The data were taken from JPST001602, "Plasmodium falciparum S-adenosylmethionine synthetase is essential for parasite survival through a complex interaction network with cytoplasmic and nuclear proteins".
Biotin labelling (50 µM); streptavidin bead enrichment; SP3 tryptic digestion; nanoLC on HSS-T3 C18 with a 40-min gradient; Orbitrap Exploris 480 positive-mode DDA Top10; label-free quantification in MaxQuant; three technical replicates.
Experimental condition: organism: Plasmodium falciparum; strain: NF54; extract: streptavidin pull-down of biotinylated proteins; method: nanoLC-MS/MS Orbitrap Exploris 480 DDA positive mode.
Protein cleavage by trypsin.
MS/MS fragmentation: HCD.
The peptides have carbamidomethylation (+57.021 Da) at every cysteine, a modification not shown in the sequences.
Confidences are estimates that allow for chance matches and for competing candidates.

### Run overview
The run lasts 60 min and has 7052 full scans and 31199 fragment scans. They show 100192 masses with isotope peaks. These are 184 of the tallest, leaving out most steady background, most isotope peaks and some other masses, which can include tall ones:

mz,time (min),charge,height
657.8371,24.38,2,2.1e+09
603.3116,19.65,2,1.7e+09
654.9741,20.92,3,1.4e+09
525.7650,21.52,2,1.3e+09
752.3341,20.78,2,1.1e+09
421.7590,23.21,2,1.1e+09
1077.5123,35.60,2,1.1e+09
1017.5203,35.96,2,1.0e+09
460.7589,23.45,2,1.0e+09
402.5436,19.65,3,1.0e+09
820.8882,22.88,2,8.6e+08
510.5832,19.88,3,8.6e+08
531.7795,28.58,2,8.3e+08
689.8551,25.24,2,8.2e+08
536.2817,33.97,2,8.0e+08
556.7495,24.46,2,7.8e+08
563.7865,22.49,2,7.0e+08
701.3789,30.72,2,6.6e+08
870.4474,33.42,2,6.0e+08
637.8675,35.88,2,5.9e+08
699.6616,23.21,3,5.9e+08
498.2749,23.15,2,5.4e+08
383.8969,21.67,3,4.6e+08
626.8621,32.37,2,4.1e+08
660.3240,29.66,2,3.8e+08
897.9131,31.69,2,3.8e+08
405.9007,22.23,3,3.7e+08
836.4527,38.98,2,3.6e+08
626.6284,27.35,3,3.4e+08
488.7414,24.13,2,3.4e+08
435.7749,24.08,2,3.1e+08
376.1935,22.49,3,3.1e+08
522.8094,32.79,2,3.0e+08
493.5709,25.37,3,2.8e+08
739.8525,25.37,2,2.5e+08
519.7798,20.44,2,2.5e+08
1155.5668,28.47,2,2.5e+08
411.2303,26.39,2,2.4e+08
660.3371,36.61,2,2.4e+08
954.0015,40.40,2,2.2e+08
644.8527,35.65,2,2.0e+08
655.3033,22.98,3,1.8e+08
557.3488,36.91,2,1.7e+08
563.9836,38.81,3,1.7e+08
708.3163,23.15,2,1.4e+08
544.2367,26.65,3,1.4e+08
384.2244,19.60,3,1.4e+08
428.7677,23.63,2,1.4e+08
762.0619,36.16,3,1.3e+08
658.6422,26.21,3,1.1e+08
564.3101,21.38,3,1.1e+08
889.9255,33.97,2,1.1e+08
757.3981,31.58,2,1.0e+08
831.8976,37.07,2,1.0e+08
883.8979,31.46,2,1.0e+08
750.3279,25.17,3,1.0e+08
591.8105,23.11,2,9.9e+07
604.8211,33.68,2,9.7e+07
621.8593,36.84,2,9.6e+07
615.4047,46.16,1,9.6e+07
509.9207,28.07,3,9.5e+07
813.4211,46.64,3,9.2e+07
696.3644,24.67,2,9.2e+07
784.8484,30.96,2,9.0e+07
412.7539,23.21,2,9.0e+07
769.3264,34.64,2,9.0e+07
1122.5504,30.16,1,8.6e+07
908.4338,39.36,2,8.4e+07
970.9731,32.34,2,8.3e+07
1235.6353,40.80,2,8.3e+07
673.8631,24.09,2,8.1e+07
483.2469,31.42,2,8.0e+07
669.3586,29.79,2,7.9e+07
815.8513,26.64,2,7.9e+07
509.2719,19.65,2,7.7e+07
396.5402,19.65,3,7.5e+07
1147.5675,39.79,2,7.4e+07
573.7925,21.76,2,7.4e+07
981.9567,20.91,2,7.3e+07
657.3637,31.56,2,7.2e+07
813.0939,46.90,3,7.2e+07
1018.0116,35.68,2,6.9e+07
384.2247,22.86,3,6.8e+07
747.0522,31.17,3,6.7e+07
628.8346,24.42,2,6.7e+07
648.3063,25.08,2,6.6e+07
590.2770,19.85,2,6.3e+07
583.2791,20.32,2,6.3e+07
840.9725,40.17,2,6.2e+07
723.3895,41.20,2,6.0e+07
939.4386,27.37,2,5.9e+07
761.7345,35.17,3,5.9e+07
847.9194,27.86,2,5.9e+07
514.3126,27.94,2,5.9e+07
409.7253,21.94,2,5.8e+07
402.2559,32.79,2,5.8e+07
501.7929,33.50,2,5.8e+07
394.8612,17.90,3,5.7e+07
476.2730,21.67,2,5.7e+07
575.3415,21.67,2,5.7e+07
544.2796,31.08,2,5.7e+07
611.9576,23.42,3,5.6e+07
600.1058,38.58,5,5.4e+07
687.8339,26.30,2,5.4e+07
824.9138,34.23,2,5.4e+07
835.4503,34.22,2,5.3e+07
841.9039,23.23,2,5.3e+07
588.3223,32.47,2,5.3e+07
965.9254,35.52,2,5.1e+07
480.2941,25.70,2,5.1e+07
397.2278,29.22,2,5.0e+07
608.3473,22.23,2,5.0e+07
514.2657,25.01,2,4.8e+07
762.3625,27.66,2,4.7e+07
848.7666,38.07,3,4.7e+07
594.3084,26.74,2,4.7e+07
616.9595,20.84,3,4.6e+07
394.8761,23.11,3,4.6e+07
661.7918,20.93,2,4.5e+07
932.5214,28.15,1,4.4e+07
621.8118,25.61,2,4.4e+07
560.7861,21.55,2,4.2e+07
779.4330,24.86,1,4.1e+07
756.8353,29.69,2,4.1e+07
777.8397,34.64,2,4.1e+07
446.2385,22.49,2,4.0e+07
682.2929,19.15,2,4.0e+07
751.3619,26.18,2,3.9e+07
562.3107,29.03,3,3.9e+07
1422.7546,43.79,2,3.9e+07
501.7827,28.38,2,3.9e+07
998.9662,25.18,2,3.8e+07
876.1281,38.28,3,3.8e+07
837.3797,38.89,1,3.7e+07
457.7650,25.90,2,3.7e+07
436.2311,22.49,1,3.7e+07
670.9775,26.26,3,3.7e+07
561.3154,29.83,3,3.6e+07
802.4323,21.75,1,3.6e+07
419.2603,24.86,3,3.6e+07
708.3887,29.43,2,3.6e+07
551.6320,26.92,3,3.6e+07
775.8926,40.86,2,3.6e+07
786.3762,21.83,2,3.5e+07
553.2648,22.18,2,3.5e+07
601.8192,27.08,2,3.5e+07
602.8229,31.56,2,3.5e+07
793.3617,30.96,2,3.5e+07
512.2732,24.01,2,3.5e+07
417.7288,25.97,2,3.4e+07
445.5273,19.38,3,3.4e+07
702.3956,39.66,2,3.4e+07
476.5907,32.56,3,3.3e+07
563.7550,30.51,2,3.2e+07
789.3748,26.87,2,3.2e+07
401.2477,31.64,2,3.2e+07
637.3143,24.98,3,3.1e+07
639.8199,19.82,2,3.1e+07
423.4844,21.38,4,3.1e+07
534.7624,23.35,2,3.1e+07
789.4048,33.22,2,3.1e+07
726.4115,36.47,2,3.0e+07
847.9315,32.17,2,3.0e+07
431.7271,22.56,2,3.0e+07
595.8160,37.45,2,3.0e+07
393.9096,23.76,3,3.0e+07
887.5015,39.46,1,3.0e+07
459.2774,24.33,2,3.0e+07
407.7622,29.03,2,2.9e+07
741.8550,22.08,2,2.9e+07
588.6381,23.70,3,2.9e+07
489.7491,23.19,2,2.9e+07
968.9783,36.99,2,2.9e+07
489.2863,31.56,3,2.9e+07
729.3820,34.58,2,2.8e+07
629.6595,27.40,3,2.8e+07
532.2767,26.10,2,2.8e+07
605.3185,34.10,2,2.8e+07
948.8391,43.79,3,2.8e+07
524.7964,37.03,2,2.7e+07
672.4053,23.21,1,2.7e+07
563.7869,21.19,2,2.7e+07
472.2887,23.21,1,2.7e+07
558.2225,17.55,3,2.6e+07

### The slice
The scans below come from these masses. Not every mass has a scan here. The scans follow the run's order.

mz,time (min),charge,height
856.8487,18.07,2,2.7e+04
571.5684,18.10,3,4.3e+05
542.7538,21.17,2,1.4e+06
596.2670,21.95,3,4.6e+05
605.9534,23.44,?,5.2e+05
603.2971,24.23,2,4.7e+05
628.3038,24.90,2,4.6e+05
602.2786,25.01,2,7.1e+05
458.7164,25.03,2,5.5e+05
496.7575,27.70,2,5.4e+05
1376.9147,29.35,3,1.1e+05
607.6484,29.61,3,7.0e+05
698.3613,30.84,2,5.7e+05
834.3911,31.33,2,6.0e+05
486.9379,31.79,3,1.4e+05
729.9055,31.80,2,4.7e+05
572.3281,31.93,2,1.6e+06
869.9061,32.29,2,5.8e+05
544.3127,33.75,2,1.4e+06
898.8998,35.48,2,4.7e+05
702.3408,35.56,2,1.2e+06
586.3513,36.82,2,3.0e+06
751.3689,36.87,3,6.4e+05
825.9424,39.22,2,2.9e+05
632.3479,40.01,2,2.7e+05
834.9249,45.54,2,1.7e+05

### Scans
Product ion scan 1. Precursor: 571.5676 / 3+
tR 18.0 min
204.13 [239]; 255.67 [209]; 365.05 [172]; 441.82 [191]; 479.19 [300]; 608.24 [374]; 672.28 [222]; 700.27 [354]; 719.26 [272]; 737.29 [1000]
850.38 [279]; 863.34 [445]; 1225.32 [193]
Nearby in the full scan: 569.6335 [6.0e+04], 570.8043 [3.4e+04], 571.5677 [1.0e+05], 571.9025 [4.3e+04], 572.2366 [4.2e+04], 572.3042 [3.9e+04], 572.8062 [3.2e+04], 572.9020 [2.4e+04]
Peak identities: 204.13 y2 | 479.19 y4 | 608.24 y5 | 737.29 y6 | 850.38 y7 | 700.27 b6 | 863.34 b7 | 719.26 y6-H2O | 672.28 a6
Shortlist:
  VDHSTCYLEECDGK (90%)

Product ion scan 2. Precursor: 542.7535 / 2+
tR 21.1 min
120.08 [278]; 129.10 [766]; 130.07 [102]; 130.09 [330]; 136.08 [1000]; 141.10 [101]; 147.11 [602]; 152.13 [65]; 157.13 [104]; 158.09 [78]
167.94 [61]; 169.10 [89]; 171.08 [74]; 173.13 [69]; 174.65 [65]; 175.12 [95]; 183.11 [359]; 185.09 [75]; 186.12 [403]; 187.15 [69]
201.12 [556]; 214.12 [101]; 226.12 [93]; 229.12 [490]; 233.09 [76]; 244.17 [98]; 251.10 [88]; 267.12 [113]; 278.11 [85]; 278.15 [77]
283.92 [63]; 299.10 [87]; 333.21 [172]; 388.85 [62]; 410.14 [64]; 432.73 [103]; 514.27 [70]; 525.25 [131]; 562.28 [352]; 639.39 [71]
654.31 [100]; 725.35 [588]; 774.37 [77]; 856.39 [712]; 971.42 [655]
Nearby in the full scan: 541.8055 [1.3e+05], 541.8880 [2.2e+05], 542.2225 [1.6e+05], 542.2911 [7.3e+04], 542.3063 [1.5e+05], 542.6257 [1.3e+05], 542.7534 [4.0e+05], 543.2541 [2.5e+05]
Peak identities: 147.11 y1 | 333.21 y3 | 562.28 y5 | 725.35 y6 | 856.39 y7 | 971.42 y8 | 229.12 b2 | 129.10 y1-H2O | 130.09 y1-NH3 | 201.12 a2 | 278.11 int(YN) | 410.14 int(DMY) | 136.08 imm(Y)
Shortlist:
  LDMYNDSVK (99%)

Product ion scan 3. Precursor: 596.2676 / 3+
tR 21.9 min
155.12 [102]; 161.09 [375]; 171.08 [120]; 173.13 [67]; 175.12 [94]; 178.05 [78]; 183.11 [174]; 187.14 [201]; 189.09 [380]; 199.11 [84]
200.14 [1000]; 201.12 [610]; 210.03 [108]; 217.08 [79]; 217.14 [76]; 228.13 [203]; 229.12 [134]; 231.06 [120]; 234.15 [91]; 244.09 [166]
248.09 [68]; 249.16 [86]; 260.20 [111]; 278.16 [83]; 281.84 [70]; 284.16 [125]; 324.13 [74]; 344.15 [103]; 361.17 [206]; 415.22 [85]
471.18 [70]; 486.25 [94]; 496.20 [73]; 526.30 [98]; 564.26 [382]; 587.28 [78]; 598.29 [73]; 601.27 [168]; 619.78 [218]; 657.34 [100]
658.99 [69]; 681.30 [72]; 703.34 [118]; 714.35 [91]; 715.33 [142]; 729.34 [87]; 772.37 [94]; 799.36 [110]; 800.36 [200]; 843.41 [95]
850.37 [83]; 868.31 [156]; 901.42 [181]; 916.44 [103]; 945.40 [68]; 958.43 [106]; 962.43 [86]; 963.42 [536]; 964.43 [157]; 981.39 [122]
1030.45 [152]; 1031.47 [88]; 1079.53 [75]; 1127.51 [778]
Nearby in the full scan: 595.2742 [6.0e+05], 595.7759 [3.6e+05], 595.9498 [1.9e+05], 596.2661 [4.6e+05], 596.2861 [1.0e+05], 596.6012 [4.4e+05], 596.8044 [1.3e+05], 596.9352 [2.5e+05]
Peak identities: 260.20 y2 | 526.30 y4 | 657.34 y5 | 772.37 y6 | 901.42 y7 | 1030.45 y8 | 1127.51 y9 | 564.26 y9++ | 850.37 y14++ | 189.09 b2 | 619.78 y10-NH3++ | 171.08 b2-H2O | 284.16 b3-H2O | 161.09 a2 | 344.15 int(LDD)
Shortlist:
  STLDDQPEEDMHEIK (99%)

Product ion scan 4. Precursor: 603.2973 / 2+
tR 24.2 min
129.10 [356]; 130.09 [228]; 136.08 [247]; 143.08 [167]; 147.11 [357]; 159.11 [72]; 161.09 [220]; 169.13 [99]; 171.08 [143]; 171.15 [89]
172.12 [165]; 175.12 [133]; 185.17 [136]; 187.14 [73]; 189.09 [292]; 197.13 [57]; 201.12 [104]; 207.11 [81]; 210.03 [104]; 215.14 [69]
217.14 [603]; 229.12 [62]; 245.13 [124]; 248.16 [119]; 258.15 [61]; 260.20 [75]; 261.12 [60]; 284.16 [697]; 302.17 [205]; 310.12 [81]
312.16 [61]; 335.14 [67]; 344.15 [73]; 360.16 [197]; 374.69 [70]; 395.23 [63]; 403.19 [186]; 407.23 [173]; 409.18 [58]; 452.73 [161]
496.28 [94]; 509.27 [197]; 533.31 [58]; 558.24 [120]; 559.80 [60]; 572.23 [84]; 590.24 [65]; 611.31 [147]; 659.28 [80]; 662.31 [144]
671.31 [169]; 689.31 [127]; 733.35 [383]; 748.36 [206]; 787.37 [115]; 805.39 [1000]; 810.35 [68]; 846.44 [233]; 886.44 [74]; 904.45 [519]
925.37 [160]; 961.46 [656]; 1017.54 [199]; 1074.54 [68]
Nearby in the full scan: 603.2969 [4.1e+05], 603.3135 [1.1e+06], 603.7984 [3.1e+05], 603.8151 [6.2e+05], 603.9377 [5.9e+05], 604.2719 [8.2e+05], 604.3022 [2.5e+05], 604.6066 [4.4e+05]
Peak identities: 175.12 y1 | 662.31 y5 | 733.35 y6 | 846.44 y7 | 961.46 y8 | 1074.54 y9 | 245.13 b2 | 360.16 b3 | 217.14 a2
Shortlist:
  MIDIAQETER (99%)
Probably mixed in: STLVGHDTFTK (2+, m/z 603.31): 147.11 y1 | 189.09 b2 | 248.16 y2 | 302.17 b3 | 395.23 y3 | 496.28 y4 | 611.31 y5 | 805.39 y7 | 904.45 y8 | 1017.54 y9

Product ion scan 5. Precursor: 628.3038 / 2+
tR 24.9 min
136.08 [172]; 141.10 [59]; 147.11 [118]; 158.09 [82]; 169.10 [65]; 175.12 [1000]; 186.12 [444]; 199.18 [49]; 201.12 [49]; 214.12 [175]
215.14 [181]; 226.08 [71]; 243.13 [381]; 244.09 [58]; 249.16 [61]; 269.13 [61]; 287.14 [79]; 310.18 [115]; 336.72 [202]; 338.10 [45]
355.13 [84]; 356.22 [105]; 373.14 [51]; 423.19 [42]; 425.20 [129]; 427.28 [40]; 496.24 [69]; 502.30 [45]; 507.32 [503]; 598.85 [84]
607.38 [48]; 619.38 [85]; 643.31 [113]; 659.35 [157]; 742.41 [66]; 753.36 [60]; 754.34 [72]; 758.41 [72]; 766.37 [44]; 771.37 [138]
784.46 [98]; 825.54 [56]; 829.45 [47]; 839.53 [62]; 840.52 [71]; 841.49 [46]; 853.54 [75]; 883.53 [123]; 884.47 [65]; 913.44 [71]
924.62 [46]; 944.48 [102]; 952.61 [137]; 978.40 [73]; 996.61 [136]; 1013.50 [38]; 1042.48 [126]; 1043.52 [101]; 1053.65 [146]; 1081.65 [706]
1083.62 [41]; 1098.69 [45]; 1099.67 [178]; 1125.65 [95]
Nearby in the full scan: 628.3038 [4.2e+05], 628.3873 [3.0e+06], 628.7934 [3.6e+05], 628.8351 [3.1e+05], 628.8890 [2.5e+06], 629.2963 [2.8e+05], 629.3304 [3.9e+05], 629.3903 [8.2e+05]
Peak identities: 147.11 y1 | 425.20 y3 | 766.37 y6 | 913.44 y7 | 1042.48 y8 | 214.12 b2 | 186.12 a2 | 136.08 imm(Y)
Shortlist:
  NVEFNNIYDK (99%)

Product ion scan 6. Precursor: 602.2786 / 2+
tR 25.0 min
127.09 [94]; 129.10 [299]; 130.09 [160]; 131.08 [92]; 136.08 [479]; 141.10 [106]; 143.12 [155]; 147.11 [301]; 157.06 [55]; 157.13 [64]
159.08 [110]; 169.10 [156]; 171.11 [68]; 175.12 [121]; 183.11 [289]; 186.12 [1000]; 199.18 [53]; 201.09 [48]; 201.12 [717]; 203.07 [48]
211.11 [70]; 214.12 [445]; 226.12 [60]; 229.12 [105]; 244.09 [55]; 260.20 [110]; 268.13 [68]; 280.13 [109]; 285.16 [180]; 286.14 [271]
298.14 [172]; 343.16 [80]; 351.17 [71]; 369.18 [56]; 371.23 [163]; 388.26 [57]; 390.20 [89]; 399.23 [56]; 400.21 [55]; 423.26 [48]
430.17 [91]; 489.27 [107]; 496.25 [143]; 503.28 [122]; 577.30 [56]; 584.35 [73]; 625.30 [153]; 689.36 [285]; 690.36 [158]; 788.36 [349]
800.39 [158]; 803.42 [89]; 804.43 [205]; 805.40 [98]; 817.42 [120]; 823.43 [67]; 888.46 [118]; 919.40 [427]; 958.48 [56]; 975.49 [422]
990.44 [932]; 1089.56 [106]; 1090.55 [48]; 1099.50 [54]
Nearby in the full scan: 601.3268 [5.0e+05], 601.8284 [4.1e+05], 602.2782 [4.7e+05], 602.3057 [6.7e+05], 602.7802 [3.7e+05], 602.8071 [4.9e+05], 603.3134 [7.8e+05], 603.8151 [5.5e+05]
Peak identities: 175.12 y1 | 496.25 y4 | 625.30 y5 | 788.36 y6 | 919.40 y7 | 990.44 y8 | 214.12 b2 | 285.16 b3 | 268.13 b3-NH3 | 186.12 a2 | 136.08 imm(Y)
Shortlist:
  NVAMYESFSR (99%)
Probably mixed in: EVSAQWDQLK (2+, m/z 602.31): 147.11 y1 | 229.12 b2 | 260.20 y2 | 388.26 y3 | 503.28 y4 | 689.36 y5 | 817.42 y6 | 888.46 y7 | 975.49 y8

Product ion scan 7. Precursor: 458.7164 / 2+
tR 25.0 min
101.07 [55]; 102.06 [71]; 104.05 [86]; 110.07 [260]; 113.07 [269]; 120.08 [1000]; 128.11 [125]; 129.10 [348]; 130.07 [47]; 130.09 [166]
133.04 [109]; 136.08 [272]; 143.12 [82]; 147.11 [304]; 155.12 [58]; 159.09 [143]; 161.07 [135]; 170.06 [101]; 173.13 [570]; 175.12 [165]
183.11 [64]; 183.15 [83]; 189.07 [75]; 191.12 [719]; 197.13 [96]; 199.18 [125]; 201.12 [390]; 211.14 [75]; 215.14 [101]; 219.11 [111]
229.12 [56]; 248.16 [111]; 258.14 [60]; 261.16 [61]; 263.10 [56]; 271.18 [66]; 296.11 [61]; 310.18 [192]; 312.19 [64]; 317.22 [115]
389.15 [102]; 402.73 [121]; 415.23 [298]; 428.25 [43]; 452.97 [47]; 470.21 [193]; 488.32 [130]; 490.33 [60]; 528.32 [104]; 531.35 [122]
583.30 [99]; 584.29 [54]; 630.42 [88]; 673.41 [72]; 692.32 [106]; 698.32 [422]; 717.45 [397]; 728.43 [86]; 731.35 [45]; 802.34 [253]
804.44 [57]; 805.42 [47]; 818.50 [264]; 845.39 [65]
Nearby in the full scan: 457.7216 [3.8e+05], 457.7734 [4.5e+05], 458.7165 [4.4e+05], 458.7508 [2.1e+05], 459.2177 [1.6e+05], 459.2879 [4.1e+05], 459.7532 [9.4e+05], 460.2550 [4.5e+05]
Peak identities: 147.11 y1 | 310.18 y2 | 470.21 y3 | 583.30 y4 | 698.32 y5 | 845.39 y6 | 219.11 b2 | 129.10 y1-H2O | 130.09 y1-NH3 | 191.12 a2 | 389.15 int(DIC) | 120.08 imm(F) | 133.04 imm(C(cam)) | 136.08 imm(Y)
Shortlist:
  AFDICYK (99%)
Probably mixed in: VTSVTIGIK (2+, m/z 459.29): 201.12 b2 | 317.22 y3 | 531.35 y5 | 630.42 y6 | 717.45 y7 | 818.50 y8

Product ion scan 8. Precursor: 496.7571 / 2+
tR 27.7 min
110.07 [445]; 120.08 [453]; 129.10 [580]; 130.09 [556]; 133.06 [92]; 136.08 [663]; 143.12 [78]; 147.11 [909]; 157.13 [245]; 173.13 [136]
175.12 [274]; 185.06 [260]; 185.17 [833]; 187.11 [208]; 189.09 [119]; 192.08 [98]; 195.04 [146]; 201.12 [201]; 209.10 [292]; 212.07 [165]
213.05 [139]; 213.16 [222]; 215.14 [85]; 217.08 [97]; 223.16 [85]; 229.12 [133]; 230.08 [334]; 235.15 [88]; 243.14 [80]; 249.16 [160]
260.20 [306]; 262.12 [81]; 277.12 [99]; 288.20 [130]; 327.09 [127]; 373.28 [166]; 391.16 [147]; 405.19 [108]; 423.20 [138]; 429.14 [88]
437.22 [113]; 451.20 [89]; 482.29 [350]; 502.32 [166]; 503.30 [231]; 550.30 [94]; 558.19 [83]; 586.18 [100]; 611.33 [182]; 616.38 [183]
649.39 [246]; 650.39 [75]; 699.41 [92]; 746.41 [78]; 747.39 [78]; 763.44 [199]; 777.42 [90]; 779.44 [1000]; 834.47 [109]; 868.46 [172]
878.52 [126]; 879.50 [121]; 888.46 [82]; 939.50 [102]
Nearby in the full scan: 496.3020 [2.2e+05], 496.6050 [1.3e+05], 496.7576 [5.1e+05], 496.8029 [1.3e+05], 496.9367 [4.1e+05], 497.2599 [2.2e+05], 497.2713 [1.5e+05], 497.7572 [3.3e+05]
Peak identities: 147.11 y1 | 260.20 y2 | 373.28 y3 | 502.32 y4 | 649.39 y5 | 763.44 y6 | 230.08 b2 | 129.10 y1-H2O | 130.09 y1-NH3 | 746.41 y6-NH3 | 212.07 b2-H2O | 213.05 b2-NH3 | 327.09 b3-NH3 | 391.16 int(NFE) | 120.08 imm(F)
Shortlist:
  DNNFELIK (99%)

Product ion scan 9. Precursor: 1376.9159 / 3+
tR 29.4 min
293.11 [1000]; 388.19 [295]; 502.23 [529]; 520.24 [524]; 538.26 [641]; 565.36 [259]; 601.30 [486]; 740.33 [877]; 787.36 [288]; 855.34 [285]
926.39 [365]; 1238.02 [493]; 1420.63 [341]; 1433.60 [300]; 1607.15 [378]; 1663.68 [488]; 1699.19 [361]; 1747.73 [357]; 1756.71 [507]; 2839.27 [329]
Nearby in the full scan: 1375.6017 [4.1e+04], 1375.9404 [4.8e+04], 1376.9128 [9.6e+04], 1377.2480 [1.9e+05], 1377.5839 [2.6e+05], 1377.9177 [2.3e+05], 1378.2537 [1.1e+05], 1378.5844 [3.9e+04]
Peak identities: 538.26 y4 | 740.33 y6 | 855.34 y7 | 926.39 y8 | 1238.02 y21++ | 1433.60 y24++ | 293.11 b2 | 520.24 b4 | 388.19 b3-H2O | 502.23 b4-H2O | 601.30 b5-H2O | 787.36 b7-NH3
Shortlist:
  EYLNVNANSEEFEDTTEMQYTSHENNIADSDNYNK (60%)

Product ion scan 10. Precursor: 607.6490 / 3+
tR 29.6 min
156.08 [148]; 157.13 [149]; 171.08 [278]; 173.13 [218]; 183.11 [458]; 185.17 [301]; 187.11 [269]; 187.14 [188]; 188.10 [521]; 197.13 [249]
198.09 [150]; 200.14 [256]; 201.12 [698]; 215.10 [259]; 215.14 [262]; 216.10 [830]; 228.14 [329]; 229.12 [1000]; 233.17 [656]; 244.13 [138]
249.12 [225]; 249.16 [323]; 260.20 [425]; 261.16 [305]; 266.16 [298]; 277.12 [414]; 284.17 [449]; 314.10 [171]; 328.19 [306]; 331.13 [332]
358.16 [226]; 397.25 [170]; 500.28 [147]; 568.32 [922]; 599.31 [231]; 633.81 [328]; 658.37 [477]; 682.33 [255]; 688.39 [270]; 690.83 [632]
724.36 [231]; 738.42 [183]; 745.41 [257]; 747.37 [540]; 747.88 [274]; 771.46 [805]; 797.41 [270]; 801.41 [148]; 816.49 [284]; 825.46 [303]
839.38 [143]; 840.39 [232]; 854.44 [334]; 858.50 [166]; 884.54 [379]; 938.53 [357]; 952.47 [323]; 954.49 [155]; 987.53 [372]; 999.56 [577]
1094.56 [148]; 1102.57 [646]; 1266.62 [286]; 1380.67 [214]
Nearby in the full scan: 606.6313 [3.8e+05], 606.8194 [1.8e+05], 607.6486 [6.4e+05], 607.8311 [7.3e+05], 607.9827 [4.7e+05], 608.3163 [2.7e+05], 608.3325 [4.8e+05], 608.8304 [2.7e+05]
Peak identities: 260.20 y2 | 187.14 y3++ | 688.39 y6 | 816.49 y7 | 1094.56 y9 | 1266.62 y11 | 633.81 y11++ | 1380.67 y12 | 690.83 y12++ | 747.37 y13++ | 854.44 y15++ | 229.12 b2 | 328.19 b3 | 682.33 y12-NH3++ | 201.12 a2
Shortlist:
  LDVLNGDDYKEEGILK (99%)
Probably mixed in: NTDIINFIHK (2+, m/z 607.83): 216.10 b2 | 284.17 y2 | 331.13 b3 | 771.46 y6 | 884.54 y7 | 999.56 y8

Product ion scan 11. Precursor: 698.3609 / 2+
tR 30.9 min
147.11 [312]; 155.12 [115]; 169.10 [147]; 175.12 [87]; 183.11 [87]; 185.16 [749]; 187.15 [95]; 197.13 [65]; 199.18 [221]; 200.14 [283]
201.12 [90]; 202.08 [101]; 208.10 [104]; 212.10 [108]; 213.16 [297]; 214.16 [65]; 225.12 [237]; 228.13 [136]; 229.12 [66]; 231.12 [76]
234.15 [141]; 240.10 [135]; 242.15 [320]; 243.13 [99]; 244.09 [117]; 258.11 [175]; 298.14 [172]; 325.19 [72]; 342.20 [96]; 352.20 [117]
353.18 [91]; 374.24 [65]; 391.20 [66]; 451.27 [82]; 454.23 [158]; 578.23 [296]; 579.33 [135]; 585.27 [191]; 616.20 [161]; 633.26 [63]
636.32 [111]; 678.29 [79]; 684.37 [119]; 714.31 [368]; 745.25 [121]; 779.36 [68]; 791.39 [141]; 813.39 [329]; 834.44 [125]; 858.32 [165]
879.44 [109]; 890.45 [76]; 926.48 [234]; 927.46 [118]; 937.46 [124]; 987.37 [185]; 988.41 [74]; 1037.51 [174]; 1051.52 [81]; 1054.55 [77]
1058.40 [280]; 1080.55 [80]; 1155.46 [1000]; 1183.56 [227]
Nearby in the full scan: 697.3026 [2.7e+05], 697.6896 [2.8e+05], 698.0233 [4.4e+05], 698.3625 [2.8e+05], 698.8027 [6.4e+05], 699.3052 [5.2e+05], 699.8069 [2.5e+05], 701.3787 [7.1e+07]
Peak identities: 147.11 y1 | 234.15 y2 | 454.23 y4 | 585.27 y5 | 714.31 y6 | 813.39 y7 | 1183.56 y10 | 213.16 b2 | 342.20 b3 | 1037.51 y9-NH3 | 185.16 a2
Shortlist:
  LVEQLVEMGYSK (90%)

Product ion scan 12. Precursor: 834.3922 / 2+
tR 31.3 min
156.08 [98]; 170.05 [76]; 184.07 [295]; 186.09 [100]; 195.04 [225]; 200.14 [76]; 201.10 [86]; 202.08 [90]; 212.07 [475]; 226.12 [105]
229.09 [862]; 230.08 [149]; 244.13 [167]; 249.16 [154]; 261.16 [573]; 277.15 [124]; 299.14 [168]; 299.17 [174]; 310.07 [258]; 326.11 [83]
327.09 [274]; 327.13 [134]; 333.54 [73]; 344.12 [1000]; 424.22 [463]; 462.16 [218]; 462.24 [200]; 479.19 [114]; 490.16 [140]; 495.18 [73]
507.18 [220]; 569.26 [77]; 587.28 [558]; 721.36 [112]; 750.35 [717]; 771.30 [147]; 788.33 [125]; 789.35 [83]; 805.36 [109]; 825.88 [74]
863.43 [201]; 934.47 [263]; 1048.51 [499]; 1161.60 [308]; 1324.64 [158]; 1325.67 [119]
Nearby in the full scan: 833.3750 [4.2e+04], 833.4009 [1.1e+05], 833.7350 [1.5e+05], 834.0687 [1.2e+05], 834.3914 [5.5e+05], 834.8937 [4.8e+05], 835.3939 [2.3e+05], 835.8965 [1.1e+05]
Peak identities: 261.16 y2 | 424.22 y3 | 587.28 y4 | 750.35 y5 | 863.43 y6 | 934.47 y7 | 1048.51 y8 | 1161.60 y9 | 229.09 b2 | 344.12 b3 | 507.18 b4 | 805.36 b7 | 244.13 y2-NH3 | 212.07 b2-NH3 | 326.11 b3-H2O | 327.09 b3-NH3 | 490.16 b4-NH3 | 788.33 b7-NH3 | 201.10 a2 | 479.19 a4 | 825.88 precursor-NH3++ | 186.09 int(NA) | 202.08 int(ND-CO) | 230.08 int(ND) | 249.16 int(YL-CO) | 277.15 int(YL) | 299.14 int(YY-CO) | 299.17 int(LNA) | 327.13 int(YY) | 462.24 int(YLNA)
Shortlist:
  NNDYLNAIYYYNK (99%)

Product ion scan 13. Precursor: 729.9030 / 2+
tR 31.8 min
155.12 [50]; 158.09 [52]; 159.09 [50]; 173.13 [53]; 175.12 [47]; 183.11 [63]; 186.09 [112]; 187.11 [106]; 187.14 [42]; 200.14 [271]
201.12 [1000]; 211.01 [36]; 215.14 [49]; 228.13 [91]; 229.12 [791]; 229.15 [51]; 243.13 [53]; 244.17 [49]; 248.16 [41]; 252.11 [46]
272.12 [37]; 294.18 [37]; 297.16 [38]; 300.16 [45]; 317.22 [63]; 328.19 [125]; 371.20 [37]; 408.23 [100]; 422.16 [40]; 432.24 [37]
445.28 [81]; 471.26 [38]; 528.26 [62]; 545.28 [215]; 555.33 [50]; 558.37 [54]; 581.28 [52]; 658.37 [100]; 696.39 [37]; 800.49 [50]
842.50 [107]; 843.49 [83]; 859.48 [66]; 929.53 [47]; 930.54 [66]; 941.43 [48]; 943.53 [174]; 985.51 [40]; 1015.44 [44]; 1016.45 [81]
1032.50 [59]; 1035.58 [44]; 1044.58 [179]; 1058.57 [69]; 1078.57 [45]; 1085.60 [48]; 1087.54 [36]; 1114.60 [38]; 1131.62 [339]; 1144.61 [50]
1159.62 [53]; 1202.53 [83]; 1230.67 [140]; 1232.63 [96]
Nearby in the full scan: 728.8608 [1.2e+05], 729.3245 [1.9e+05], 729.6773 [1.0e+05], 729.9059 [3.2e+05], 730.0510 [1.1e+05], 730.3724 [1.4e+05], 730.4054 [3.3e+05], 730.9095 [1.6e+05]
Peak identities: 294.18 y2 | 408.23 y3 | 545.28 y4 | 658.37 y5 | 842.50 y7 | 943.53 y8 | 1044.58 y9 | 1131.62 y10 | 1230.67 y11 | 229.12 b2 | 328.19 b3 | 528.26 y4-NH3 | 1114.60 y10-NH3 | 201.12 a2 | 187.11 int(VS) | 187.14 int(TI-CO) | 215.14 int(TI) | 252.11 int(HN)
Shortlist:
  DIVSTTIALHNFK (99%)

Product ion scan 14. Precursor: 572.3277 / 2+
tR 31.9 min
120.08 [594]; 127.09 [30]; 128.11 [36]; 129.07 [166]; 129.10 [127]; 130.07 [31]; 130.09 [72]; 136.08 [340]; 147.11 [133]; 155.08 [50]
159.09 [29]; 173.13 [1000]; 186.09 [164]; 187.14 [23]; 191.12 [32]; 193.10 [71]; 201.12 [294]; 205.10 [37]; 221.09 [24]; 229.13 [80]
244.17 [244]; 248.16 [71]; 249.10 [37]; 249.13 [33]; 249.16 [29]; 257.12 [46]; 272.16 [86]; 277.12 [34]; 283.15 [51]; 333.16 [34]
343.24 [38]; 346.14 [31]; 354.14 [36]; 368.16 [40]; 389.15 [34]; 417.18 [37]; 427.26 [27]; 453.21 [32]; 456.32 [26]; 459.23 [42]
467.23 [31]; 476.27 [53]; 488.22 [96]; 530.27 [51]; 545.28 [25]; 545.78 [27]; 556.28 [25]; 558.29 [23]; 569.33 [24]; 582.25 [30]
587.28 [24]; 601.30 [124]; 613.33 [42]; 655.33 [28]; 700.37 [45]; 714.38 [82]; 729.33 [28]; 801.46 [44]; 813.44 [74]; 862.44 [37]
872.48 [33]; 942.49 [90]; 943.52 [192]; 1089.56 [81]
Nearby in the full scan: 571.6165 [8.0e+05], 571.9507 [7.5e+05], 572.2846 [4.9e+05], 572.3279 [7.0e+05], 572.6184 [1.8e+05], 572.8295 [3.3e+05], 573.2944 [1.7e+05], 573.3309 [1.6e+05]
Peak identities: 147.11 y1 | 244.17 y2 | 343.24 y3 | 456.32 y4 | 801.46 y7 | 872.48 y8 | 943.52 y9 | 201.12 b2 | 272.16 b3 | 129.10 y1-H2O | 130.09 y1-NH3 | 173.13 a2 | 346.14 int(MDV) | 389.15 int(AAMD) | 417.18 int(AMDV) | 427.26 int(DVLV) | 459.23 int(MDVL)
Shortlist:
  TVAAMDVLVPK (99%)

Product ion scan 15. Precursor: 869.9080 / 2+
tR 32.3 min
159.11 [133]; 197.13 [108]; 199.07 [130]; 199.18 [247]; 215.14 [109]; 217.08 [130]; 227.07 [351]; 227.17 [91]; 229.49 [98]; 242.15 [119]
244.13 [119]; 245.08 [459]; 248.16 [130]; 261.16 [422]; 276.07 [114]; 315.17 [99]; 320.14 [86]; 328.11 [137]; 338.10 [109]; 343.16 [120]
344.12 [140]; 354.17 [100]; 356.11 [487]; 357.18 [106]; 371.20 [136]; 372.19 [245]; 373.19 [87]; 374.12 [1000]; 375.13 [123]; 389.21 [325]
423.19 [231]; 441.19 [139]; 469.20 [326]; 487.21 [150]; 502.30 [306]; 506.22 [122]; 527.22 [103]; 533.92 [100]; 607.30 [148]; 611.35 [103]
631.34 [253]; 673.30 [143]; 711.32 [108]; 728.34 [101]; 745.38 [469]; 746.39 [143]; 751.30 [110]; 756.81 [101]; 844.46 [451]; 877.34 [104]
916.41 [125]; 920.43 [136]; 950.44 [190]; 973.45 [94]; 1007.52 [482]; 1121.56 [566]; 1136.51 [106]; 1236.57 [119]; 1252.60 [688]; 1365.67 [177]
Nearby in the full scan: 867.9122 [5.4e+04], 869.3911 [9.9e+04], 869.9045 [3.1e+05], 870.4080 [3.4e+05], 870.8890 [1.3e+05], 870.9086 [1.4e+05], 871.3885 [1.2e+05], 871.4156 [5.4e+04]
Peak identities: 261.16 y2 | 389.21 y3 | 502.30 y4 | 631.34 y5 | 745.38 y6 | 844.46 y7 | 1007.52 y8 | 1121.56 y9 | 1252.60 y10 | 1365.67 y11 | 245.08 b2 | 374.12 b3 | 487.21 b4 | 244.13 y2-NH3 | 372.19 y3-NH3 | 227.07 b2-H2O | 356.11 b3-H2O | 469.20 b4-H2O | 877.34 b7-H2O | 217.08 a2 | 242.15 int(IQ) | 343.16 int(VNE) | 357.18 int(NEI)
Shortlist:
  EDEIMNYVNEIQNK (99%)

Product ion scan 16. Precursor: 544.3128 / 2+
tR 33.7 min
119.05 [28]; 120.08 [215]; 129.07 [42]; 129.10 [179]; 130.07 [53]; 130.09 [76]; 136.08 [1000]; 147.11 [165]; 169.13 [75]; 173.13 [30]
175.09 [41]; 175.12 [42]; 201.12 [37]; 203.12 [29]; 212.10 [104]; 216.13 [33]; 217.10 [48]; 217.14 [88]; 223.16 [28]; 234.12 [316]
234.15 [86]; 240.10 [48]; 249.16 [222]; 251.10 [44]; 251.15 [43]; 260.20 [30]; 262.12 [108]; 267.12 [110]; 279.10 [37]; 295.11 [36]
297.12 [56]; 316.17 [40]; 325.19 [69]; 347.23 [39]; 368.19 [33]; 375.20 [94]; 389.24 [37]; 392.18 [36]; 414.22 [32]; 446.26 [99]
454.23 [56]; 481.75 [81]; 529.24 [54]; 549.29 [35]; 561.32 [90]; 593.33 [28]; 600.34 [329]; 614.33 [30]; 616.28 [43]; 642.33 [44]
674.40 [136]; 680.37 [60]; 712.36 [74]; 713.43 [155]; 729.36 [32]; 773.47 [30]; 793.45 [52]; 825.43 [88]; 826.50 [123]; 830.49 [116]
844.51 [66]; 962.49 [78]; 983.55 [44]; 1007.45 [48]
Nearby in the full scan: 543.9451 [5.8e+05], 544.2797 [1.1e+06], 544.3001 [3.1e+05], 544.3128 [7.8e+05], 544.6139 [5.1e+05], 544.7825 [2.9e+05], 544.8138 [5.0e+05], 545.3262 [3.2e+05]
Peak identities: 147.11 y1 | 389.24 y3 | 600.34 y5 | 713.43 y6 | 826.50 y7 | 262.12 b2 | 375.20 b3 | 129.10 y1-H2O | 130.09 y1-NH3 | 234.12 a2 | 325.19 int(LPN) | 454.23 int(PNIE) | 120.08 imm(F)
Shortlist:
  NFLLPNIEK (98%)
Probably mixed in: M[+15.9949]FLSFPTTK (2+, m/z 544.28): 295.11 b2 | 446.26 y4 | 593.33 y5 | 680.37 y6 | 793.45 y7

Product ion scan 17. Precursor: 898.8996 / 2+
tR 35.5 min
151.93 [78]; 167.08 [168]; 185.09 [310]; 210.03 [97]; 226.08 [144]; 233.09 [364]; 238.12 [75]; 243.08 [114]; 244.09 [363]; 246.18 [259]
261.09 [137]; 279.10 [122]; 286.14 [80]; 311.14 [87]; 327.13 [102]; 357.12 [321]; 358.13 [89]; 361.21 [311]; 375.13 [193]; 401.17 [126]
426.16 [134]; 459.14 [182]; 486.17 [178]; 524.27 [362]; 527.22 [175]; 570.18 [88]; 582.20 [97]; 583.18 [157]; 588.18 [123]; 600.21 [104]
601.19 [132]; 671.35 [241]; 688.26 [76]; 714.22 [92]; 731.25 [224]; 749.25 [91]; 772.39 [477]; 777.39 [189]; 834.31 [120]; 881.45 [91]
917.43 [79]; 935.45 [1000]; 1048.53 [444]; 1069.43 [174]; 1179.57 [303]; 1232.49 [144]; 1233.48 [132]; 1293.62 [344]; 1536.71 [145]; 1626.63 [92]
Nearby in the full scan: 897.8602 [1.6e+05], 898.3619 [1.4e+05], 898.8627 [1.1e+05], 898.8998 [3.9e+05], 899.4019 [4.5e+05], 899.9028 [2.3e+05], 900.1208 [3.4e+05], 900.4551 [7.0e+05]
Peak identities: 246.18 y2 | 361.21 y3 | 524.27 y4 | 671.35 y5 | 772.39 y6 | 935.45 y7 | 1048.53 y8 | 1179.57 y9 | 1293.62 y10 | 1536.71 y12 | 261.09 b2 | 375.13 b3 | 749.25 b6 | 917.43 y7-H2O | 243.08 b2-H2O | 357.12 b3-H2O | 486.17 b4-H2O | 600.21 b5-H2O | 601.19 b5-NH3 | 731.25 b6-H2O | 233.09 a2 | 226.08 int(NE-H2O) | 244.09 int(NE) | 279.10 int(YD) | 311.14 int(FY) | 358.13 int(NEN) | 527.22 int(TFYD)
Shortlist:
  EMNENMIYTFYDVK (99%)

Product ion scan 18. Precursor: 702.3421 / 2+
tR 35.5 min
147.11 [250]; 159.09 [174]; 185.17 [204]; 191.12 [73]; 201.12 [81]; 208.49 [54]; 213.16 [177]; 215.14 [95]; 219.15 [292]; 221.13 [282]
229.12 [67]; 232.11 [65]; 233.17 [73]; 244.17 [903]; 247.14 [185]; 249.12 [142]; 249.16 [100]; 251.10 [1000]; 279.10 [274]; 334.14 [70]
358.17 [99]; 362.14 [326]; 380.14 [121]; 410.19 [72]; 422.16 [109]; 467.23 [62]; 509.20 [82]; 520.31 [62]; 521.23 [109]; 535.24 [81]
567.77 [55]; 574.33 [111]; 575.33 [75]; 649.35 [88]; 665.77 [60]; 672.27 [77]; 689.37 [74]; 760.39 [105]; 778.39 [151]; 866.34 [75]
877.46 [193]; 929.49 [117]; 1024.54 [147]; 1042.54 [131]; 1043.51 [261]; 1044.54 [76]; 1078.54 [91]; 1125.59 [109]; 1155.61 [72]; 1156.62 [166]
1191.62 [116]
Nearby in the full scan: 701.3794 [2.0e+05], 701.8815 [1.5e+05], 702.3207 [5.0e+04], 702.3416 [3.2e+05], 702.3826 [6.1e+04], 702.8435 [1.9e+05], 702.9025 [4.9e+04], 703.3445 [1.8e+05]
Peak identities: 147.11 y1 | 244.17 y2 | 520.31 y4 | 649.35 y5 | 778.39 y6 | 877.46 y7 | 1024.54 y8 | 1125.59 y9 | 279.10 b2 | 380.14 b3 | 760.39 y6-H2O | 362.14 b3-H2O | 509.20 b4-H2O | 866.34 b7-H2O | 251.10 a2 | 201.12 int(VE-CO) | 219.15 int(FV-CO) | 221.13 int(TF-CO) | 229.12 int(VE) | 247.14 int(FV) | 249.12 int(TF) | 422.16 int(EEY) | 521.23 int(VEEY) | 535.24 int(EEYI)
Shortlist:
  DYTFVEEYIPK (99%)

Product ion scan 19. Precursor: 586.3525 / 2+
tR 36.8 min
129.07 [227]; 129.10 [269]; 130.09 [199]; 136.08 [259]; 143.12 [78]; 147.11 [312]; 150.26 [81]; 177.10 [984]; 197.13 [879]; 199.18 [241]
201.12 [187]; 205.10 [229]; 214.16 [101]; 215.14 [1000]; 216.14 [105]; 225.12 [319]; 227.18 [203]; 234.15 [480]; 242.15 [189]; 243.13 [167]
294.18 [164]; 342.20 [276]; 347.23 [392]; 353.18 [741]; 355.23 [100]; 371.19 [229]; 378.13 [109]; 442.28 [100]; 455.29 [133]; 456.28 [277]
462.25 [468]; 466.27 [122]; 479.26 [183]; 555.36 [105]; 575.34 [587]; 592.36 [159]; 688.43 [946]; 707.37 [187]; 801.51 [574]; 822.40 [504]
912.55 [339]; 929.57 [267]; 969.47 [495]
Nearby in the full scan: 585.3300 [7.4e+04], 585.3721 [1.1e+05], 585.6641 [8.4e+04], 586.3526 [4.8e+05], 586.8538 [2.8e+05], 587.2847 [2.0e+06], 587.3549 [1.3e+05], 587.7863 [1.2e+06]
Peak identities: 147.11 y1 | 234.15 y2 | 347.23 y3 | 462.25 y4 | 575.34 y5 | 688.43 y6 | 801.51 y7 | 929.57 y8 | 243.13 b2 | 371.19 b3 | 129.10 y1-H2O | 130.09 y1-NH3 | 216.14 y2-H2O | 456.28 y8-H2O++ | 225.12 b2-H2O | 353.18 b3-H2O | 466.27 b4-H2O | 215.14 a2 | 199.18 int(IL-CO) | 201.12 int(IS) | 214.16 int(IQ-CO) | 227.18 int(IL) | 242.15 int(IQ) | 342.20 int(LLD) | 355.23 int(IQI)
Shortlist:
  EIQILLDISK (99%)
Probably mixed in: GFFDDINAFK (2+, m/z 587.28): 205.10 b2 | 294.18 y2 | 479.26 y4 | 707.37 y6 | 822.40 y7 | 969.47 y8

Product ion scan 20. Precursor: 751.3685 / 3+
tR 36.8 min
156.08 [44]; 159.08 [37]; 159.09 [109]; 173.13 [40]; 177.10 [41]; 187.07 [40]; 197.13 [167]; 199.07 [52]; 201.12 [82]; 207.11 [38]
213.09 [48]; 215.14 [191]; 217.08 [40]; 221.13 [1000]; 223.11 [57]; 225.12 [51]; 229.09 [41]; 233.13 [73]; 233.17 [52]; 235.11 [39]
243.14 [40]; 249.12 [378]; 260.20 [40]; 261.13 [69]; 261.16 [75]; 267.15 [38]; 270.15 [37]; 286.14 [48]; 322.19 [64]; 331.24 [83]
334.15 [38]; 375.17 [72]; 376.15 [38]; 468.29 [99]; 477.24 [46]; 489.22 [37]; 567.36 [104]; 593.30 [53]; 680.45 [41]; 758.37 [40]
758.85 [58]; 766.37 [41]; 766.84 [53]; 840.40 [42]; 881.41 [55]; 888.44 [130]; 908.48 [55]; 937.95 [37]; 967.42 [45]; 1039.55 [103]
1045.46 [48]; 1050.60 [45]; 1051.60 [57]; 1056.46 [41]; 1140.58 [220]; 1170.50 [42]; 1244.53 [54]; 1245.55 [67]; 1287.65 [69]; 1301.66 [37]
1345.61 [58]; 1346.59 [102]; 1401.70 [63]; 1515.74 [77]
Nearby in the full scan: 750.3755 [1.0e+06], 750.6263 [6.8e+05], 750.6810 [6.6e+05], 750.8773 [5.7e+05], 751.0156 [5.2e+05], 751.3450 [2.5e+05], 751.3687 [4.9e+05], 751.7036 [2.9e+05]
Peak identities: 260.20 y2 | 331.24 y3 | 468.29 y4 | 567.36 y5 | 680.45 y6 | 1039.55 y9 | 1140.58 y10 | 1287.65 y11 | 1401.70 y12 | 1515.74 y13 | 758.37 y13++ | 888.44 y15++ | 249.12 b2 | 477.24 b4 | 221.13 a2 | 199.07 int(TD-H2O) | 213.09 int(DP) | 215.14 int(EI-CO) | 217.08 int(TD) | 225.12 int(EI-H2O) | 229.09 int(NN) | 233.13 int(PY-CO) | 233.17 int(FI-CO) | 243.14 int(EI) | 261.13 int(PY) | 261.16 int(FI) | 322.19 int(HAL) | 375.17 int(PYN) | 376.15 int(DPY)
Shortlist:
  TFIDPYNNFTDDEIVHALK (99%)

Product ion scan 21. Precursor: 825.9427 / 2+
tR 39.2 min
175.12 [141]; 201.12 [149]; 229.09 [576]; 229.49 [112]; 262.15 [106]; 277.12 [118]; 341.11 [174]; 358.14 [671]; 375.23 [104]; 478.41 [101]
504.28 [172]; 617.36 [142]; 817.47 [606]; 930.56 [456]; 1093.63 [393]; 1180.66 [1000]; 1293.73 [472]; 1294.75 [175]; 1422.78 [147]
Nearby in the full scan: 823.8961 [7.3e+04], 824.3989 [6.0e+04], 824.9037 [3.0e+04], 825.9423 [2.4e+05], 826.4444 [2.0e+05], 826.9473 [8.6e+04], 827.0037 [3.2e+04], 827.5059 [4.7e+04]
Peak identities: 175.12 y1 | 262.15 y2 | 375.23 y3 | 504.28 y4 | 617.36 y5 | 817.47 y7 | 930.56 y8 | 1093.63 y9 | 1180.66 y10 | 1293.73 y11 | 1422.78 y12 | 229.09 b2 | 358.14 b3 | 341.11 b3-NH3 | 201.12 int(LS)
Shortlist:
  NNELSYISLIEISR (99%)

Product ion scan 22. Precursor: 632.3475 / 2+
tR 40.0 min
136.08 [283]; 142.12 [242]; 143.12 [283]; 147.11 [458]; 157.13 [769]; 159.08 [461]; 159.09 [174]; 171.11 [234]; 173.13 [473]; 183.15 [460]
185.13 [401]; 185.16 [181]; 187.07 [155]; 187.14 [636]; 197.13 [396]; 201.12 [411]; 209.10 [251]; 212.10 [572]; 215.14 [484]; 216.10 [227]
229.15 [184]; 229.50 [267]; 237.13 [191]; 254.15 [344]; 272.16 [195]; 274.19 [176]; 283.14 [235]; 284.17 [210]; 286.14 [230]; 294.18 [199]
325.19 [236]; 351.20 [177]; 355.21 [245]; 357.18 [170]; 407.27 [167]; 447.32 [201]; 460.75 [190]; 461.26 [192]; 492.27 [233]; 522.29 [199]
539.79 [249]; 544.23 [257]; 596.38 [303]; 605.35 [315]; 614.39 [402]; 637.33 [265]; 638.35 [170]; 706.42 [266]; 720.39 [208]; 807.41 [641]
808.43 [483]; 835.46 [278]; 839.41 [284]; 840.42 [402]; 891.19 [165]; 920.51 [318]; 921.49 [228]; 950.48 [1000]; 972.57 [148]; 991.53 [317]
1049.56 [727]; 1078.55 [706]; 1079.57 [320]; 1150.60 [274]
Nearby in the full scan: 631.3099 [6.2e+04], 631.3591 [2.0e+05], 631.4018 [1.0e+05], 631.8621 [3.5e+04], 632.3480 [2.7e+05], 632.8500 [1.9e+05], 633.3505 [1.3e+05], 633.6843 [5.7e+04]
Peak identities: 147.11 y1 | 294.18 y2 | 407.27 y3 | 522.29 y4 | 706.42 y6 | 835.46 y7 | 950.48 y8 | 1049.56 y9 | 1150.60 y10 | 215.14 b2 | 197.13 b2-H2O | 839.41 b8-H2O | 187.14 a2
Shortlist:
  LTVDEALDIFK (99%)

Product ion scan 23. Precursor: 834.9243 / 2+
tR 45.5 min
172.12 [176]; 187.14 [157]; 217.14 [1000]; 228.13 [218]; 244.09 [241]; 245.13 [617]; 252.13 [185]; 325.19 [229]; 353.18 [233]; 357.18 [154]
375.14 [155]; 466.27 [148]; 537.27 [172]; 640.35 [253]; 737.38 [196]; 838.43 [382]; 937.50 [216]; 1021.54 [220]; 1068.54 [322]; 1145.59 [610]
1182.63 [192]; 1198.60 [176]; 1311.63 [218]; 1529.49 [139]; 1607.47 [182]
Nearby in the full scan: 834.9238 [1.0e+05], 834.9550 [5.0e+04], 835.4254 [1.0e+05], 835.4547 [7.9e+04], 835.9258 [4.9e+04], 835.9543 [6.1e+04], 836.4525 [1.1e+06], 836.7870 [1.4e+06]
Peak identities: 537.27 y4 | 737.38 y6 | 838.43 y7 | 937.50 y8 | 1068.54 y9 | 1311.63 y11 | 245.13 b2 | 217.14 a2 | 228.13 int(LN) | 244.09 int(NE) | 357.18 int(LNE) | 375.14 int(NEM)
Shortlist:
  MLLNEMVTSLFQDK (99%)

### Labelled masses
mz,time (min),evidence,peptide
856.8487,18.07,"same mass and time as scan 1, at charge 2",VDHSTCYLEECDGK
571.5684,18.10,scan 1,VDHSTCYLEECDGK
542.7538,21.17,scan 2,LDMYNDSVK
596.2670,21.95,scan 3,STLDDQPEEDMHEIK
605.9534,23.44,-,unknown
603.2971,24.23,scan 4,MIDIAQETER
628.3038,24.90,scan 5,NVEFNNIYDK
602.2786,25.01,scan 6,NVAMYESFSR
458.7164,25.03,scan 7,AFDICYK
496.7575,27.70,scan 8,DNNFELIK
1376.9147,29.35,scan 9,EYLNVNANSEEFEDTTEMQYTSHENNIADSDNYNK (uncertain)
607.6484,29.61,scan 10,LDVLNGDDYKEEGILK
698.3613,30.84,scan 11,LVEQLVEMGYSK
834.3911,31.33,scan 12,NNDYLNAIYYYNK
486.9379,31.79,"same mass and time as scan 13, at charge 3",DIVSTTIALHNFK
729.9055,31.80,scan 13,DIVSTTIALHNFK
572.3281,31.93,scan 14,TVAAMDVLVPK
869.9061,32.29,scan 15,EDEIMNYVNEIQNK
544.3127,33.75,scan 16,NFLLPNIEK
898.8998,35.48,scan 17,EMNENMIYTFYDVK
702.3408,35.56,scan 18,DYTFVEEYIPK
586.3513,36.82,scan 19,EIQILLDISK
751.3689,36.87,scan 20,TFIDPYNNFTDDEIVHALK
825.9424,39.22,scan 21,NNELSYISLIEISR
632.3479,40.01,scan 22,LTVDEALDIFK
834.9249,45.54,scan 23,MLLNEMVTSLFQDK